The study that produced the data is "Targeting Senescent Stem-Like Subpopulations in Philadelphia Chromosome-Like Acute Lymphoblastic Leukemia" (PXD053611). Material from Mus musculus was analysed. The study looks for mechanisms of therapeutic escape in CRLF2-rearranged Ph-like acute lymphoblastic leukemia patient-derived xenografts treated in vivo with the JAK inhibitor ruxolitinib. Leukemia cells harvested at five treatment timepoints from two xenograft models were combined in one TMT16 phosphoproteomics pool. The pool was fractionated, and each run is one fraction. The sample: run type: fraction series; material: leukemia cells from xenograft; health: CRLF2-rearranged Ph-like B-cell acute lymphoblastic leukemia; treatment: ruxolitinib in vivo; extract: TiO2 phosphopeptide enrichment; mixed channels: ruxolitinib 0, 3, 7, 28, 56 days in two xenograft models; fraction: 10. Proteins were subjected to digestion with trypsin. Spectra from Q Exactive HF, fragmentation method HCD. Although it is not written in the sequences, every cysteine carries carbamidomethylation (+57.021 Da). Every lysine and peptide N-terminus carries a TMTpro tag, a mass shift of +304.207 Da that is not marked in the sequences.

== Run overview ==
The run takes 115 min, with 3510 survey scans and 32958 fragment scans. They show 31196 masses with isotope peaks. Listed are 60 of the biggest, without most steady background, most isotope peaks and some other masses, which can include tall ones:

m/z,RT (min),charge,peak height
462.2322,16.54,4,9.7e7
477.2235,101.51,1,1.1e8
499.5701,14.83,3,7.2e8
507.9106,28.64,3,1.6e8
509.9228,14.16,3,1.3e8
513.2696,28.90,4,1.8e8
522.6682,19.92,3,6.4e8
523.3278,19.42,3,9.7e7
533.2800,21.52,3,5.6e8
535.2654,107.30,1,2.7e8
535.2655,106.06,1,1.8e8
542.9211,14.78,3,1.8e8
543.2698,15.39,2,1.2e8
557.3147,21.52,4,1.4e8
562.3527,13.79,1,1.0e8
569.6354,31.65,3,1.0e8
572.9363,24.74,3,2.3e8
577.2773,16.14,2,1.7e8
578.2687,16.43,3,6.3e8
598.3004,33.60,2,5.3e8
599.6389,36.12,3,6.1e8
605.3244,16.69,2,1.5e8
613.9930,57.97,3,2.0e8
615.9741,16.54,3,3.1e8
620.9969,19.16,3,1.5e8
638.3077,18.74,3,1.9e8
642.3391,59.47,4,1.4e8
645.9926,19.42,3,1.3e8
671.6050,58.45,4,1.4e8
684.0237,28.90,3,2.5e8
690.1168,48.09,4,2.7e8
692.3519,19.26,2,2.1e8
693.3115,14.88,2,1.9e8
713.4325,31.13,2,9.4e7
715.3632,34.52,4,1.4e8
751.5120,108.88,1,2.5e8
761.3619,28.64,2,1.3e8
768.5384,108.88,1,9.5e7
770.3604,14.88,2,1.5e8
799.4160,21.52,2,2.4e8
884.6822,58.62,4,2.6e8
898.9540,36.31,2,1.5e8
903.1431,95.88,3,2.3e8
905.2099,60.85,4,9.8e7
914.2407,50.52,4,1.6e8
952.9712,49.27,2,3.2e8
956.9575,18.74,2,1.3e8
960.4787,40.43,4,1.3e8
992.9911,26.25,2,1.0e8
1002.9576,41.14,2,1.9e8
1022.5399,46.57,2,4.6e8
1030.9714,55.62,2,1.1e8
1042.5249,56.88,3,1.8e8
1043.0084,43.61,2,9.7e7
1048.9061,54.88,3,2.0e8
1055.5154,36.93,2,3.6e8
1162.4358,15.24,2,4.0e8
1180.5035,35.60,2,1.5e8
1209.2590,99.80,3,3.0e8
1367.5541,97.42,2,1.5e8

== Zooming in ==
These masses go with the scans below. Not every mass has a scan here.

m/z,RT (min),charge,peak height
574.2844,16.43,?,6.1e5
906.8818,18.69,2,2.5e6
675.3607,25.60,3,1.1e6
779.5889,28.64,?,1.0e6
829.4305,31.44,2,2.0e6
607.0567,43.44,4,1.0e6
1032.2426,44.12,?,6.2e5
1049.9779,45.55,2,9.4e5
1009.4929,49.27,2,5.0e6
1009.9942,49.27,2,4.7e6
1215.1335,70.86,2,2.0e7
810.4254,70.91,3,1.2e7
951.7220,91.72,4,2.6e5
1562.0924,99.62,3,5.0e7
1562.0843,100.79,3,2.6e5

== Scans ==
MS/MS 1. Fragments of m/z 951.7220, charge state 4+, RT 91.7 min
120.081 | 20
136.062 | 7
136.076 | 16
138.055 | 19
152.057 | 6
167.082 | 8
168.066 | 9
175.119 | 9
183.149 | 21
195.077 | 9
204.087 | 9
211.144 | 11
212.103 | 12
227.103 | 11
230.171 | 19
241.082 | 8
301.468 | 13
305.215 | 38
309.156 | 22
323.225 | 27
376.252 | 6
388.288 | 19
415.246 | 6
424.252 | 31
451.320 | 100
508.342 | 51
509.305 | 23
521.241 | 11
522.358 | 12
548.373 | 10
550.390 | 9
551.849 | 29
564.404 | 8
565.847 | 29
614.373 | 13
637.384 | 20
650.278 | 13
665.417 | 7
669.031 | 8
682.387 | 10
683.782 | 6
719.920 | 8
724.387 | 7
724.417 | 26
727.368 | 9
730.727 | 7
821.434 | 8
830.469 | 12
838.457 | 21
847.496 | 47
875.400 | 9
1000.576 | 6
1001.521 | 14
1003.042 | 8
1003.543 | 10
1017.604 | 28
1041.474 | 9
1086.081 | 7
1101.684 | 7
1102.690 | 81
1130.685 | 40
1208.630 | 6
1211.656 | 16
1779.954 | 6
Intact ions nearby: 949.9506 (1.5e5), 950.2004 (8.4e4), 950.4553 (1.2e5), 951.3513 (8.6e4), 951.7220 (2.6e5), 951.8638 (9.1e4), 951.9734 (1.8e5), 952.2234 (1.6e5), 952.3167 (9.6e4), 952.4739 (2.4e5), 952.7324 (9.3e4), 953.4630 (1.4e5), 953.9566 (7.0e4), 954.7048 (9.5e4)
Leading candidate: LRTGDLGIPPNPEDRS[Phospho]PS[Phospho]PEPIYNSEGK
Estimated confidence: secure
Fragment assignments: 451.320 is y1 | 1102.690 is a8 | 508.342 is y2 | 847.496 is b5 | 1130.685 is b8 | 305.215 is cleaved tag | 424.252 is b5^2+ | 565.847 is b8^2+ | 1017.604 is b7 | 724.417 is y4 | 509.305 is b7^2+ | 309.156 is int. PPN | 838.457 is y5 | 183.149 is int. IP-CO | 637.384 is y3 | 1211.656 is y8 | 136.076 is immonium Y | 1001.521 is y6 | 614.373 is b9^2+ | 650.278 is int. PPNPED | 830.469 is b5-NH3 | 212.103 is int. PN | 227.103 is int. PE | 211.144 is int. IP | 1003.543 is b16-H3PO4^2+ iso1 | 719.920 is b11^2+ | 1003.042 is b16-H3PO4^2+ | 821.434 is y5-NH3 | 415.246 is b5-H2O^2+ | 1779.954 is b14 | 1000.576 is b7-NH3

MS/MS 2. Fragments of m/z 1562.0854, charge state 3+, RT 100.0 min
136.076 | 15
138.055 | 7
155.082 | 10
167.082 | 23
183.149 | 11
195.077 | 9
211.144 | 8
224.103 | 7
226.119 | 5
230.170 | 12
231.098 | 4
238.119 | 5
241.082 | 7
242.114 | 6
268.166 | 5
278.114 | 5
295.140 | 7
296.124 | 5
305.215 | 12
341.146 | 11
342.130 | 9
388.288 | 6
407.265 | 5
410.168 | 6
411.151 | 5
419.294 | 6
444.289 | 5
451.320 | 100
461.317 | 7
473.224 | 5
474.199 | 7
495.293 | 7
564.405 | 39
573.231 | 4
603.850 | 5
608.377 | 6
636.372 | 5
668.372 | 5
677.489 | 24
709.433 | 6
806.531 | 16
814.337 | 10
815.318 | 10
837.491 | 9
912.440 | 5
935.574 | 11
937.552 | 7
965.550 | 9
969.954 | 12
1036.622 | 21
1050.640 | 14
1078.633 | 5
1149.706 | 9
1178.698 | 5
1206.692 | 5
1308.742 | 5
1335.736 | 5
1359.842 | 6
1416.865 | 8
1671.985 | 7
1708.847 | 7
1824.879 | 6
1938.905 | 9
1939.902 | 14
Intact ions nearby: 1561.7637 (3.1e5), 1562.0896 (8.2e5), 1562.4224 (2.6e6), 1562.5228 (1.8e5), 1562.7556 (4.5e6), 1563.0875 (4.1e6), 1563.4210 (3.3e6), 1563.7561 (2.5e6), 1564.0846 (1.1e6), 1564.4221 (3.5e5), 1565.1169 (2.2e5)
Leading candidate: RTFQQIQEEEDDDYPGSYS[Phospho]PQDPSAGPLLTEELIK
Estimated confidence: uncertain
Other contenders: RTFQQIQEEEDDDYPGS[Phospho]YSPQDPSAGPLLTEELIK (outside chance); RTFQQIQEEEDDDYPGSY[Phospho]SPQDPSAGPLLTEELIK (outside chance); RTFQQIQEEEDDDY[Phospho]PGSYSPQDPSAGPLLTEELIK (outside chance)
These differ only in where the modification sits.
Fragment assignments, taking the likeliest candidate: 451.320 is y1 | 564.405 is y2 | 677.489 is y3 | 1036.622 is y6 | 806.531 is y4 | 136.076 is immonium Y | 1050.640 is a6 | 1939.902 is b13 iso1 | 969.954 is b13^2+ | 305.215 is cleaved tag | 935.574 is y5 | 183.149 is int. PL-CO | 341.146 is int. PQD | 155.082 is int. PG | 1938.905 is b13 | 1149.706 is y7 | 965.550 is b5 | 837.491 is b4 | 211.144 is int. PL | 1416.865 is y10 | 937.552 is a5 | 224.103 is int. PGS-H2O | 461.317 is b1 | 1671.985 is y13 | 1708.847 is b11 | 242.114 is int. PGS | 1359.842 is y9 | 709.433 is b3 | 1335.736 is b8 | 473.224 is int. LTEE | 226.119 is int. PQ | 603.850 is b7^2+ | 912.440 is b12^2+ | 668.372 is b8^2+ | 1078.633 is b6 | 1206.692 is b7 | 268.166 is int. GPL | 1178.698 is a7 | 231.098 is int. TE

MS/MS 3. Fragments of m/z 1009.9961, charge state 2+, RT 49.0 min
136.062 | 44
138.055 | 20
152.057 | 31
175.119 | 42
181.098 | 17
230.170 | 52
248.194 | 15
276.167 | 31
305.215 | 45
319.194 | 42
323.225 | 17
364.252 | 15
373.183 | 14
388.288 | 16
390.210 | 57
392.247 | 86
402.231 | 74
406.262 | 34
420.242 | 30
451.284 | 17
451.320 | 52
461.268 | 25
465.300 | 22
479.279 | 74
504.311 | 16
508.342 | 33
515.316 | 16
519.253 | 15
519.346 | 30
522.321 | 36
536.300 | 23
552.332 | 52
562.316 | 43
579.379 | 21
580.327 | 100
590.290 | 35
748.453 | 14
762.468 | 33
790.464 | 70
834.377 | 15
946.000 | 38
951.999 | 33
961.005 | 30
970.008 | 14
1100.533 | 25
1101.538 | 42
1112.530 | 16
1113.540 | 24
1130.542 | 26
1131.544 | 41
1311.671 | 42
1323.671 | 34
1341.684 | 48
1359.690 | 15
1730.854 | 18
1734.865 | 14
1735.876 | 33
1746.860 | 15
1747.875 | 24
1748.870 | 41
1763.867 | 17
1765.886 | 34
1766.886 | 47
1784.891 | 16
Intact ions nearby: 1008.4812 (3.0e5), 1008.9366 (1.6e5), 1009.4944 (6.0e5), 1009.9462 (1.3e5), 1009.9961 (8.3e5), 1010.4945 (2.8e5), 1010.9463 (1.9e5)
Leading candidate: SSTPLPTVSSS[Phospho]AENTR with an M+1 precursor
Estimated confidence: outside chance
Other contenders: SSTPLPTVS[Phospho]SSAENTR with an M+1 precursor (outside chance); SSTPLPT[Phospho]VSSSAENTR with an M+1 precursor (outside chance); SSTPLPTVSS[Phospho]SAENTR with an M+1 precursor (outside chance)
These differ only in where the modification sits.
Fragment assignments, taking the likeliest candidate: 580.327 is b3 | 392.247 is b1 | 479.279 is b2 | 790.464 is b5 | 390.210 is y3 | 552.332 is a3 | 305.215 is cleaved tag | 562.316 is b3-H2O | 175.119 is y1 | 1131.544 is y11-H3PO4 iso1 | 590.290 is y5 | 762.468 is a5 | 276.167 is y2 | 1130.542 is y11-H3PO4 | 461.268 is b2-H2O | 451.284 is a2 | 519.253 is y4 | 364.252 is a1 | 373.183 is y3-NH3

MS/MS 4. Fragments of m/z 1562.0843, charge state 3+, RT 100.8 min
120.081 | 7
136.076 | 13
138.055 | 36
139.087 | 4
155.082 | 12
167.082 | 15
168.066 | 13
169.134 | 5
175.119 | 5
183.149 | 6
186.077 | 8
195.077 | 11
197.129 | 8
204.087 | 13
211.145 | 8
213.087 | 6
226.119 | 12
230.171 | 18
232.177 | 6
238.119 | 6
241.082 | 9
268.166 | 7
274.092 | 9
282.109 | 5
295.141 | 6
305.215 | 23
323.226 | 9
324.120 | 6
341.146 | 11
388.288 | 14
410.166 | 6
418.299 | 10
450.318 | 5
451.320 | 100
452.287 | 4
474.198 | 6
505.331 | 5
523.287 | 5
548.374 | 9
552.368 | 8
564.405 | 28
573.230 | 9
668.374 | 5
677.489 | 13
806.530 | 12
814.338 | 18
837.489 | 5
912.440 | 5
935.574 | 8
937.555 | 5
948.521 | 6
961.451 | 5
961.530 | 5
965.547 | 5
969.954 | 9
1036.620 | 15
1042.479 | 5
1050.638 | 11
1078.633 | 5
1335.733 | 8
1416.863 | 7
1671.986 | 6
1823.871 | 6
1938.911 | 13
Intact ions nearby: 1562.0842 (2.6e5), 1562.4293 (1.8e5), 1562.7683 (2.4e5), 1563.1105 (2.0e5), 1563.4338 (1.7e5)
Leading candidate: RTFQQIQEEEDDDYPGSYS[Phospho]PQDPSAGPLLTEELIK
Estimated confidence: uncertain
Other contenders: RTFQQIQEEEDDDYPGS[Phospho]YSPQDPSAGPLLTEELIK (outside chance); RTFQQIQEEEDDDYPGSY[Phospho]SPQDPSAGPLLTEELIK (outside chance); RTFQQIQEEEDDDY[Phospho]PGSYSPQDPSAGPLLTEELIK (outside chance)
These differ only in where the modification sits.
Fragment assignments, taking the likeliest candidate: 451.320 is y1 | 564.405 is y2 | 305.215 is cleaved tag | 1036.620 is y6 | 677.489 is y3 | 1938.911 is b13 | 136.076 is immonium Y | 155.082 is int. PG | 226.119 is int. PQ | 806.530 is y4 | 1050.638 is a6 | 341.146 is int. PQD | 969.954 is b13^2+ | 935.574 is y5 | 1335.733 is b8 | 211.145 is int. PL | 1416.863 is y10 | 120.081 is immonium F | 268.166 is int. GPL | 183.149 is int. PL-CO | 948.521 is b5-NH3 | 1671.986 is y13 | 1823.871 is b12 | 213.087 is int. DP | 1078.633 is b6 | 937.555 is a5 | 668.374 is b8^2+ | 523.287 is int. PSAGPL | 912.440 is b12^2+ | 1042.479 is b14-H2O^2+ | 965.547 is b5 | 837.489 is b4

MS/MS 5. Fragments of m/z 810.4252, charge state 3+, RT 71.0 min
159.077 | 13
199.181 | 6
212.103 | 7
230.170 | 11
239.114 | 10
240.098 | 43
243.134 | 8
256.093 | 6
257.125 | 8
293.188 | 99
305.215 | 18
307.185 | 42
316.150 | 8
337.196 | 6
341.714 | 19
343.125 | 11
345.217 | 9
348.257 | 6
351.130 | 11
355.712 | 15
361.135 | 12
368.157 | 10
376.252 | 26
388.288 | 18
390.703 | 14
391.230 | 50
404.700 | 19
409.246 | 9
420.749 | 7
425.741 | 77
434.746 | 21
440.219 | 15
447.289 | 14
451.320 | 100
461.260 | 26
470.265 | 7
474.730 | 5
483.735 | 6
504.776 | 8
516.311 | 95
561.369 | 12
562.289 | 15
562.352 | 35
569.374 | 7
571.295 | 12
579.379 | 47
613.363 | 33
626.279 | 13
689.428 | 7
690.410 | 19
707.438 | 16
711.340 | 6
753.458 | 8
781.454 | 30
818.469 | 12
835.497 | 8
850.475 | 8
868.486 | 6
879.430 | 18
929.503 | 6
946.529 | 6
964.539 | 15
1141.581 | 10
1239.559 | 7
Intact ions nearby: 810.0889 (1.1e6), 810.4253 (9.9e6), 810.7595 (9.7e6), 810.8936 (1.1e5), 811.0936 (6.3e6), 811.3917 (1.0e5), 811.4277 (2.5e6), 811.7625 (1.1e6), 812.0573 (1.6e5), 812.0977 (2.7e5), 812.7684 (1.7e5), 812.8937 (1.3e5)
Leading candidate: AAS[Phospho]PPASASDLIEQQQK
Estimated confidence: secure
Fragment assignments: 451.320 is y1 | 516.311 is b3-H3PO4 | 579.379 is y2 | 562.352 is y2-NH3 | 613.363 is b4-H3PO4 | 781.454 is b6-H3PO4 | 376.252 is b1 | 690.410 is y3-NH3 | 305.215 is cleaved tag | 879.430 is b6 | 707.438 is y3 | 964.539 is y5 | 447.289 is b2 | 159.077 is int. AS | 561.369 is y2-H2O | 818.469 is y4-NH3 | 361.135 is int. SASD | 1141.581 is b10-H3PO4 | 257.125 is int. QQ | 835.497 is y4 | 316.150 is int. SDL | 243.134 is int. IE | 689.428 is y3-H2O | 1239.559 is b10 | 348.257 is a1 | 946.529 is y5-H2O | 711.340 is b4 | 868.486 is b7-H3PO4

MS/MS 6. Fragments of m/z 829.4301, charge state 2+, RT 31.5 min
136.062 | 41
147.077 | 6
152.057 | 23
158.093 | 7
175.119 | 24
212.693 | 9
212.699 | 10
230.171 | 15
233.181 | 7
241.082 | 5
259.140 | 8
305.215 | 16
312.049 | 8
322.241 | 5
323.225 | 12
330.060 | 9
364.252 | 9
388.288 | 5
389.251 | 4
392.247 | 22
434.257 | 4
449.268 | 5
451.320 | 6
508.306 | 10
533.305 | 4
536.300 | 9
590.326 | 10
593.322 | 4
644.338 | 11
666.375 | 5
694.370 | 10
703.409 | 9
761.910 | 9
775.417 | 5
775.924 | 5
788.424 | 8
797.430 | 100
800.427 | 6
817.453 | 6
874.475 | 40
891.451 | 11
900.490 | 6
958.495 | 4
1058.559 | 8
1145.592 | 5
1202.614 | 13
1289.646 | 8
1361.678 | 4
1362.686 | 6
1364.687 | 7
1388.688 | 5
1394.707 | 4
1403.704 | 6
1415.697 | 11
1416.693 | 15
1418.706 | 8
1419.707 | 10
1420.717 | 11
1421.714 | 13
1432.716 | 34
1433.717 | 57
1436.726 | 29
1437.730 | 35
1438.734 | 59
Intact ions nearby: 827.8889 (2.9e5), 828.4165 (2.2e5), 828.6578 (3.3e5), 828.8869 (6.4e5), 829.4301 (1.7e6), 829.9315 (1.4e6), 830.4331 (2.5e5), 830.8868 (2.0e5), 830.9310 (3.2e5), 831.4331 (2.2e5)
Leading candidate: SGSGTM[Oxidation]NLGGSLTR
Estimated confidence: secure
Fragment assignments: 797.430 is precursor-CH4SO^2+ | 175.119 is y1 | 392.247 is b1 | 305.215 is cleaved tag | 1202.614 is y13-CH4SO | 891.451 is b7-CH4SO | 590.326 is y6 | 694.370 is b5 | 508.306 is a3 | 703.409 is y7 | 364.252 is a1 | 536.300 is b3 | 259.140 is y2-NH3 | 1058.559 is y11-CH4SO | 158.093 is y1-NH3 | 1364.687 is b12-H2O | 900.490 is y9-CH4SO | 800.427 is y8-NH3 | 817.453 is y8 | 1145.592 is y12-CH4SO | 666.375 is a5 | 449.268 is b2 | 389.251 is y3 | 593.322 is b4 | 533.305 is y5

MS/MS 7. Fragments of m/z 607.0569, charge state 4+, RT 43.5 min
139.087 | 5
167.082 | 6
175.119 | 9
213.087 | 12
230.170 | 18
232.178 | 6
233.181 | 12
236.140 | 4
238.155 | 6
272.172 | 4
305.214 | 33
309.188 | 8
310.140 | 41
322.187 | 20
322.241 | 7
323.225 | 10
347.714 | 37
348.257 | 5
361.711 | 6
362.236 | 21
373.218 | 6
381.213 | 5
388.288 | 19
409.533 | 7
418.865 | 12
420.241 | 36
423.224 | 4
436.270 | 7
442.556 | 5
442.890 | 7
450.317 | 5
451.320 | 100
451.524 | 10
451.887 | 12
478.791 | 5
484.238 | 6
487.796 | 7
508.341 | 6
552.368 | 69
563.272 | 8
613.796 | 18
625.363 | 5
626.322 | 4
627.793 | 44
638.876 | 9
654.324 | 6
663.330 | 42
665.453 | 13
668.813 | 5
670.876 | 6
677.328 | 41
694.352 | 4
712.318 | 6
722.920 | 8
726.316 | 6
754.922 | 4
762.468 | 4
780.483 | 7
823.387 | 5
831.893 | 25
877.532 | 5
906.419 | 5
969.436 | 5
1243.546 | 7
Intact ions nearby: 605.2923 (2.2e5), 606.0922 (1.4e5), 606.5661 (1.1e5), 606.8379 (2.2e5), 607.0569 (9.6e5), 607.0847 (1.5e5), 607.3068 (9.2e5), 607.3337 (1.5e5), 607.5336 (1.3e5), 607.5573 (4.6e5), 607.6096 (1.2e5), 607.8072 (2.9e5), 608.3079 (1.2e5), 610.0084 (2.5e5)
Leading candidate: DHS[Phospho]NNDREVPPDITK
Estimated confidence: secure
Fragment assignments: 451.320 is y1 | 552.368 is y2 | 627.793 is b8-H3PO4^2+ | 310.140 is int. PPD | 677.328 is b9-H3PO4^2+ | 420.241 is b1 | 305.214 is cleaved tag | 831.893 is b12-H3PO4^2+ | 665.453 is y3 | 213.087 is int. PD | 451.524 is b8^3+ | 563.272 is b7-H3PO4^2+ | 487.796 is y6^2+ | 780.483 is y4 | 726.316 is b9^2+ | 478.791 is y6-H2O^2+ | 877.532 is y5 | 969.436 is b6-H3PO4 | 626.322 is b3-H3PO4 | 423.224 is int. EVPP | 762.468 is y4-H2O

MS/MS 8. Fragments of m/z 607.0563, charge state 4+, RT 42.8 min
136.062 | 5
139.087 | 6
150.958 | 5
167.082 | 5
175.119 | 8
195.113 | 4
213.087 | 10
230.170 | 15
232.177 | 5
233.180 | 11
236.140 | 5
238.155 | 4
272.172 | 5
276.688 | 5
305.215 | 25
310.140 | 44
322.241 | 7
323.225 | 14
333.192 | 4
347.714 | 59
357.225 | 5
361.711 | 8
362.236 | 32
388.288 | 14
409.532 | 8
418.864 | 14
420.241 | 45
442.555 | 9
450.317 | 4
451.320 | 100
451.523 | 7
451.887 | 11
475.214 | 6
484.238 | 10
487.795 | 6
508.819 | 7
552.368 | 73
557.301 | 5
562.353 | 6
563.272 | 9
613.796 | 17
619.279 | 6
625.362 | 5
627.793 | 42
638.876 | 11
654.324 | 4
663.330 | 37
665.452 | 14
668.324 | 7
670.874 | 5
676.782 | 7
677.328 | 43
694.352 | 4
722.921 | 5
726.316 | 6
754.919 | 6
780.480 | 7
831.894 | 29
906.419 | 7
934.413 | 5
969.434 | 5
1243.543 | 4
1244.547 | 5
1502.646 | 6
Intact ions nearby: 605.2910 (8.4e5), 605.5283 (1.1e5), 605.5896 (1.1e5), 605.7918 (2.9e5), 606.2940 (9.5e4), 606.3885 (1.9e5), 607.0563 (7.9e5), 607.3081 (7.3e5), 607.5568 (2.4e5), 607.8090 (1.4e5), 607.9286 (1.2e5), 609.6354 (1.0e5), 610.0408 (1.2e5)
The same precursor as scan 7. The peaks in common include scan 7's b1, b8^3+, b9^2+, y1, y2, y3, y4 and y6^2+.
Leading candidate: DHS[Phospho]NNDREVPPDITK
Estimated confidence: secure
Fragment assignments: 451.320 is y1 | 552.368 is y2 | 420.241 is b1 | 310.140 is int. PPD | 677.328 is b9-H3PO4^2+ | 627.793 is b8-H3PO4^2+ | 831.894 is b12-H3PO4^2+ | 305.215 is cleaved tag | 665.452 is y3 | 213.087 is int. PD | 563.272 is b7-H3PO4^2+ | 451.523 is b8^3+ | 676.782 is b8^2+ | 780.480 is y4 | 726.316 is b9^2+ | 487.795 is y6^2+ | 557.301 is b2 | 276.688 is y2^2+ | 969.434 is b6-H3PO4 | 195.113 is int. PP

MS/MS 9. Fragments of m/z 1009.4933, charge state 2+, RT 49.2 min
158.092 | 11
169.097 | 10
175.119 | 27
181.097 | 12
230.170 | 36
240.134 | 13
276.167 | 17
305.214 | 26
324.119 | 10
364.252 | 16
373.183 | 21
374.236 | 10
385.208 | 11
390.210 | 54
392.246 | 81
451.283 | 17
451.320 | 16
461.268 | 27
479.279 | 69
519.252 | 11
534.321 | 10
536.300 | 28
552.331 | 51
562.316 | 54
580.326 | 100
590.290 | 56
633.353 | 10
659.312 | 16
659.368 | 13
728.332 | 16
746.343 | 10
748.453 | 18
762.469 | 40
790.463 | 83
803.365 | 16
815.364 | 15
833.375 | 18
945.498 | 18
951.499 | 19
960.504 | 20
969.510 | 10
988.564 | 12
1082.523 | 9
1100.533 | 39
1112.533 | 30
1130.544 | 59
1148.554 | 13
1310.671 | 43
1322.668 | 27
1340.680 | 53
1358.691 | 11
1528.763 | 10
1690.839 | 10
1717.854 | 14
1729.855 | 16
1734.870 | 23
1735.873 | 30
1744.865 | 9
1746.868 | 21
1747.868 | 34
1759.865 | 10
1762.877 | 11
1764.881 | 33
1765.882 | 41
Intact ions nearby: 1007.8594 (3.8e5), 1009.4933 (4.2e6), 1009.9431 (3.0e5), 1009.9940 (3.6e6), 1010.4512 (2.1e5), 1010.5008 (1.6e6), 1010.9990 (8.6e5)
Leading candidate: SSTPLPTVSSS[Phospho]AENTR
Estimated confidence: probable
Other contenders: SSTPLPTVSS[Phospho]SAENTR (outside chance)
These differ only in where the modification sits.
Fragment assignments, taking the likeliest candidate: 580.326 is b3 | 790.463 is b5 | 392.246 is b1 | 479.279 is b2 | 1130.544 is y11-H3PO4 | 590.290 is y5 | 390.210 is y3 | 562.316 is b3-H2O | 1340.680 is y13-H3PO4 | 552.331 is a3 | 762.469 is a5 | 461.268 is b2-H2O | 175.119 is y1 | 305.214 is cleaved tag | 373.183 is y3-NH3 | 960.504 is precursor-H3PO4^2+ | 833.375 is y8-H3PO4 | 451.283 is a2 | 276.167 is y2 | 364.252 is a1 | 659.312 is y6-H3PO4 | 659.368 is b4-H2O | 988.564 is b7 | 158.092 is y1-NH3 | 519.252 is y4 | 385.208 is int. PTVS | 746.343 is y7-H3PO4 | 1528.763 is y15-H3PO4

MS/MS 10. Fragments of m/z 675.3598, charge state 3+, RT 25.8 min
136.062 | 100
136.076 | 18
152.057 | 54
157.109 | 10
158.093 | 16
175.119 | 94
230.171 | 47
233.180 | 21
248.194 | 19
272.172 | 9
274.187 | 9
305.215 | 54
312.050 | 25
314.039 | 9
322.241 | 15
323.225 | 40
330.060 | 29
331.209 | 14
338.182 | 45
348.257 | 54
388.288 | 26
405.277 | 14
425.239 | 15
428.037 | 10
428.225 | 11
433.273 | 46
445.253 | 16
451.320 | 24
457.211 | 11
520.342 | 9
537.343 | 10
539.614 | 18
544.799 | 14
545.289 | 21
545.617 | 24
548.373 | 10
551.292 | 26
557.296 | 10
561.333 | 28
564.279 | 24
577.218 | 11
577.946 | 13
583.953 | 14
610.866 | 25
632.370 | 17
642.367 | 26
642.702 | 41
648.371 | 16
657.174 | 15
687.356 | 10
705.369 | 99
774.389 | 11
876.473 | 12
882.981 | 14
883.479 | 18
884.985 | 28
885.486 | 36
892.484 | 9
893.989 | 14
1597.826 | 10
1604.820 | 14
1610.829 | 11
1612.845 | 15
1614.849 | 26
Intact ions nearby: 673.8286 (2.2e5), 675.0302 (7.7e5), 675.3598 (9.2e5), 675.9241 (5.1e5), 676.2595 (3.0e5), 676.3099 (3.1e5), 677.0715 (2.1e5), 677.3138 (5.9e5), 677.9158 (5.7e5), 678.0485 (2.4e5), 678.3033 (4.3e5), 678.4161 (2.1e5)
Leading candidate: QQASKS[Phospho]PYNGVR with an M+1 precursor
Estimated confidence: probable
Fragment assignments: 705.369 is y6 | 175.119 is y1 | 305.215 is cleaved tag | 433.273 is b1 | 642.702 is precursor-H3PO4^3+ iso1 | 561.333 is b2 | 642.367 is precursor-H3PO4^3+ | 610.866 is b6-H3PO4^2+ | 136.076 is immonium Y | 632.370 is b3 | 445.253 is y4 | 158.093 is y1-NH3 | 405.277 is a1 | 331.209 is y3 | 774.389 is y7-H3PO4 | 428.225 is y4-NH3 | 157.109 is y1-H2O | 687.356 is y9-H2O^2+ | 274.187 is y2

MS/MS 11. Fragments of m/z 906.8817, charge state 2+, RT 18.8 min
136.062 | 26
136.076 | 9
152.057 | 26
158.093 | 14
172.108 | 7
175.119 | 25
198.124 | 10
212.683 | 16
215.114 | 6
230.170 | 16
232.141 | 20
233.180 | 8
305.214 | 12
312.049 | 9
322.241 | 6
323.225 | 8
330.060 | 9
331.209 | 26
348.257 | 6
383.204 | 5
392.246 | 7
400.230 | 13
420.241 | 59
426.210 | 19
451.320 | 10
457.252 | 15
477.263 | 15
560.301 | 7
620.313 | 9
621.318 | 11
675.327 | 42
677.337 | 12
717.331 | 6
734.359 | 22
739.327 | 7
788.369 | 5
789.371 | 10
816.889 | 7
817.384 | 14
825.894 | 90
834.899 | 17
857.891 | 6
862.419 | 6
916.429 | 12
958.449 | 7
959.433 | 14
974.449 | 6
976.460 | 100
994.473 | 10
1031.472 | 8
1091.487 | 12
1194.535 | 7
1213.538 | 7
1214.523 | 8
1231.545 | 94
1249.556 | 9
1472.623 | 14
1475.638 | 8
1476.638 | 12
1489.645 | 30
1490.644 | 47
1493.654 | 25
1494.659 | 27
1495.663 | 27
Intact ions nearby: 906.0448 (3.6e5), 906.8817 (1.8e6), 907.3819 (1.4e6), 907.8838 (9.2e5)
Leading candidate: DGM[Oxidation]DNQGGYGS[Phospho]VGR
Estimated confidence: secure
Fragment assignments: 976.460 is y10-H3PO4 | 420.241 is b1 | 675.327 is b4-CH4SO | 331.209 is y3 | 175.119 is y1 | 734.359 is y8-H3PO4 | 232.141 is y2 | 457.252 is y5-H3PO4 | 477.263 is b2 | 158.093 is y1-NH3 | 400.230 is y4-H3PO4 | 305.214 is cleaved tag | 677.337 is y7-H3PO4 | 1091.487 is y11-H3PO4 | 789.371 is b5-CH4SO | 620.313 is y6-H3PO4 | 136.076 is immonium Y | 1031.472 is b8-CH4SO | 739.327 is b4 | 392.246 is a1 | 560.301 is b3-CH4SO | 1194.535 is b9-CH4SO | 862.419 is y9-H3PO4 | 215.114 is y2-NH3 | 857.891 is precursor-H3PO4^2+ | 974.449 is b7-CH4SO

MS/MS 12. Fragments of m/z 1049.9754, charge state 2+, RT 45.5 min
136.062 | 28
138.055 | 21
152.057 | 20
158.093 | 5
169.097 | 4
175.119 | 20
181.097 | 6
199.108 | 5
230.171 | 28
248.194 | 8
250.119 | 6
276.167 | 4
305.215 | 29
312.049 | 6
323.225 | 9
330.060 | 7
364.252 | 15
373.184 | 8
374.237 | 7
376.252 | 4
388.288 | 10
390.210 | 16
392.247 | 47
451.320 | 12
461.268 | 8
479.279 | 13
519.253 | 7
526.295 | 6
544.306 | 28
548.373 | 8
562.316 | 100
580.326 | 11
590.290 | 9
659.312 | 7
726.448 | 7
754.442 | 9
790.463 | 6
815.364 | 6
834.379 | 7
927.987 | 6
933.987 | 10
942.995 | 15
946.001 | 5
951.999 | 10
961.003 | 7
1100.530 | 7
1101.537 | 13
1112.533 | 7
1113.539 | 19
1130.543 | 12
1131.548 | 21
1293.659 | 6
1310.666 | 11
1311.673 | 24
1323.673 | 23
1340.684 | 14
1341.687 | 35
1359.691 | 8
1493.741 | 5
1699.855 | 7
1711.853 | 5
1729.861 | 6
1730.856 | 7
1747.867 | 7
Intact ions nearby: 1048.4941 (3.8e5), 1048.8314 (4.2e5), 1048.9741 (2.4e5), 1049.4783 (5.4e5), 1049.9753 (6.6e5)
Leading candidate: SSTPLPTVSS[Phospho]S[Phospho]AENTR with an M+1 precursor
Estimated confidence: outside chance
Other contenders: SST[Phospho]PLPTVSSS[Phospho]AENTR with an M+1 precursor (outside chance); SSTPLPTVS[Phospho]SS[Phospho]AENTR with an M+1 precursor (outside chance); SSTPLPT[Phospho]VSSS[Phospho]AENTR with an M+1 precursor (outside chance)
These differ only in where the modification sits.
Fragment assignments, taking the likeliest candidate: 562.316 is b3-H2O | 392.247 is b1 | 305.215 is cleaved tag | 175.119 is y1 | 390.210 is y3 | 364.252 is a1 | 479.279 is b2 | 580.326 is b3 | 590.290 is y5 | 373.184 is y3-NH3 | 461.268 is b2-H2O | 659.312 is y6-H3PO4 | 519.253 is y4 | 790.463 is b5 | 158.093 is y1-NH3 | 276.167 is y2

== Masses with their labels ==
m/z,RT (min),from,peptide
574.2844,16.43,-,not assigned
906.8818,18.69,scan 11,DGM[Oxidation]DNQGGYGS[Phospho]VGR
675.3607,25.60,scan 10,QQASKS[Phospho]PYNGVR with an M+1 precursor
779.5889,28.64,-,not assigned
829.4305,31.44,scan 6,SGSGTM[Oxidation]NLGGSLTR
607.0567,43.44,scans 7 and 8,DHS[Phospho]NNDREVPPDITK
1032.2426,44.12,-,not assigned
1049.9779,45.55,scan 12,SSTPLPTVSS[Phospho]S[Phospho]AENTR with an M+1 precursor (site uncertain)
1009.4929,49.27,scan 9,SSTPLPTVSSS[Phospho]AENTR (site uncertain)
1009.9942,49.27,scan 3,SSTPLPTVSSS[Phospho]AENTR with an M+1 precursor (site uncertain)
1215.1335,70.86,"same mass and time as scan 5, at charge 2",AAS[Phospho]PPASASDLIEQQQK
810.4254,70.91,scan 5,AAS[Phospho]PPASASDLIEQQQK
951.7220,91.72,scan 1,LRTGDLGIPPNPEDRS[Phospho]PS[Phospho]PEPIYNSEGK
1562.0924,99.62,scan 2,RTFQQIQEEEDDDYPGSYS[Phospho]PQDPSAGPLLTEELIK (site uncertain)
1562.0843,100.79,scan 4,RTFQQIQEEEDDDYPGSYS[Phospho]PQDPSAGPLLTEELIK (site uncertain)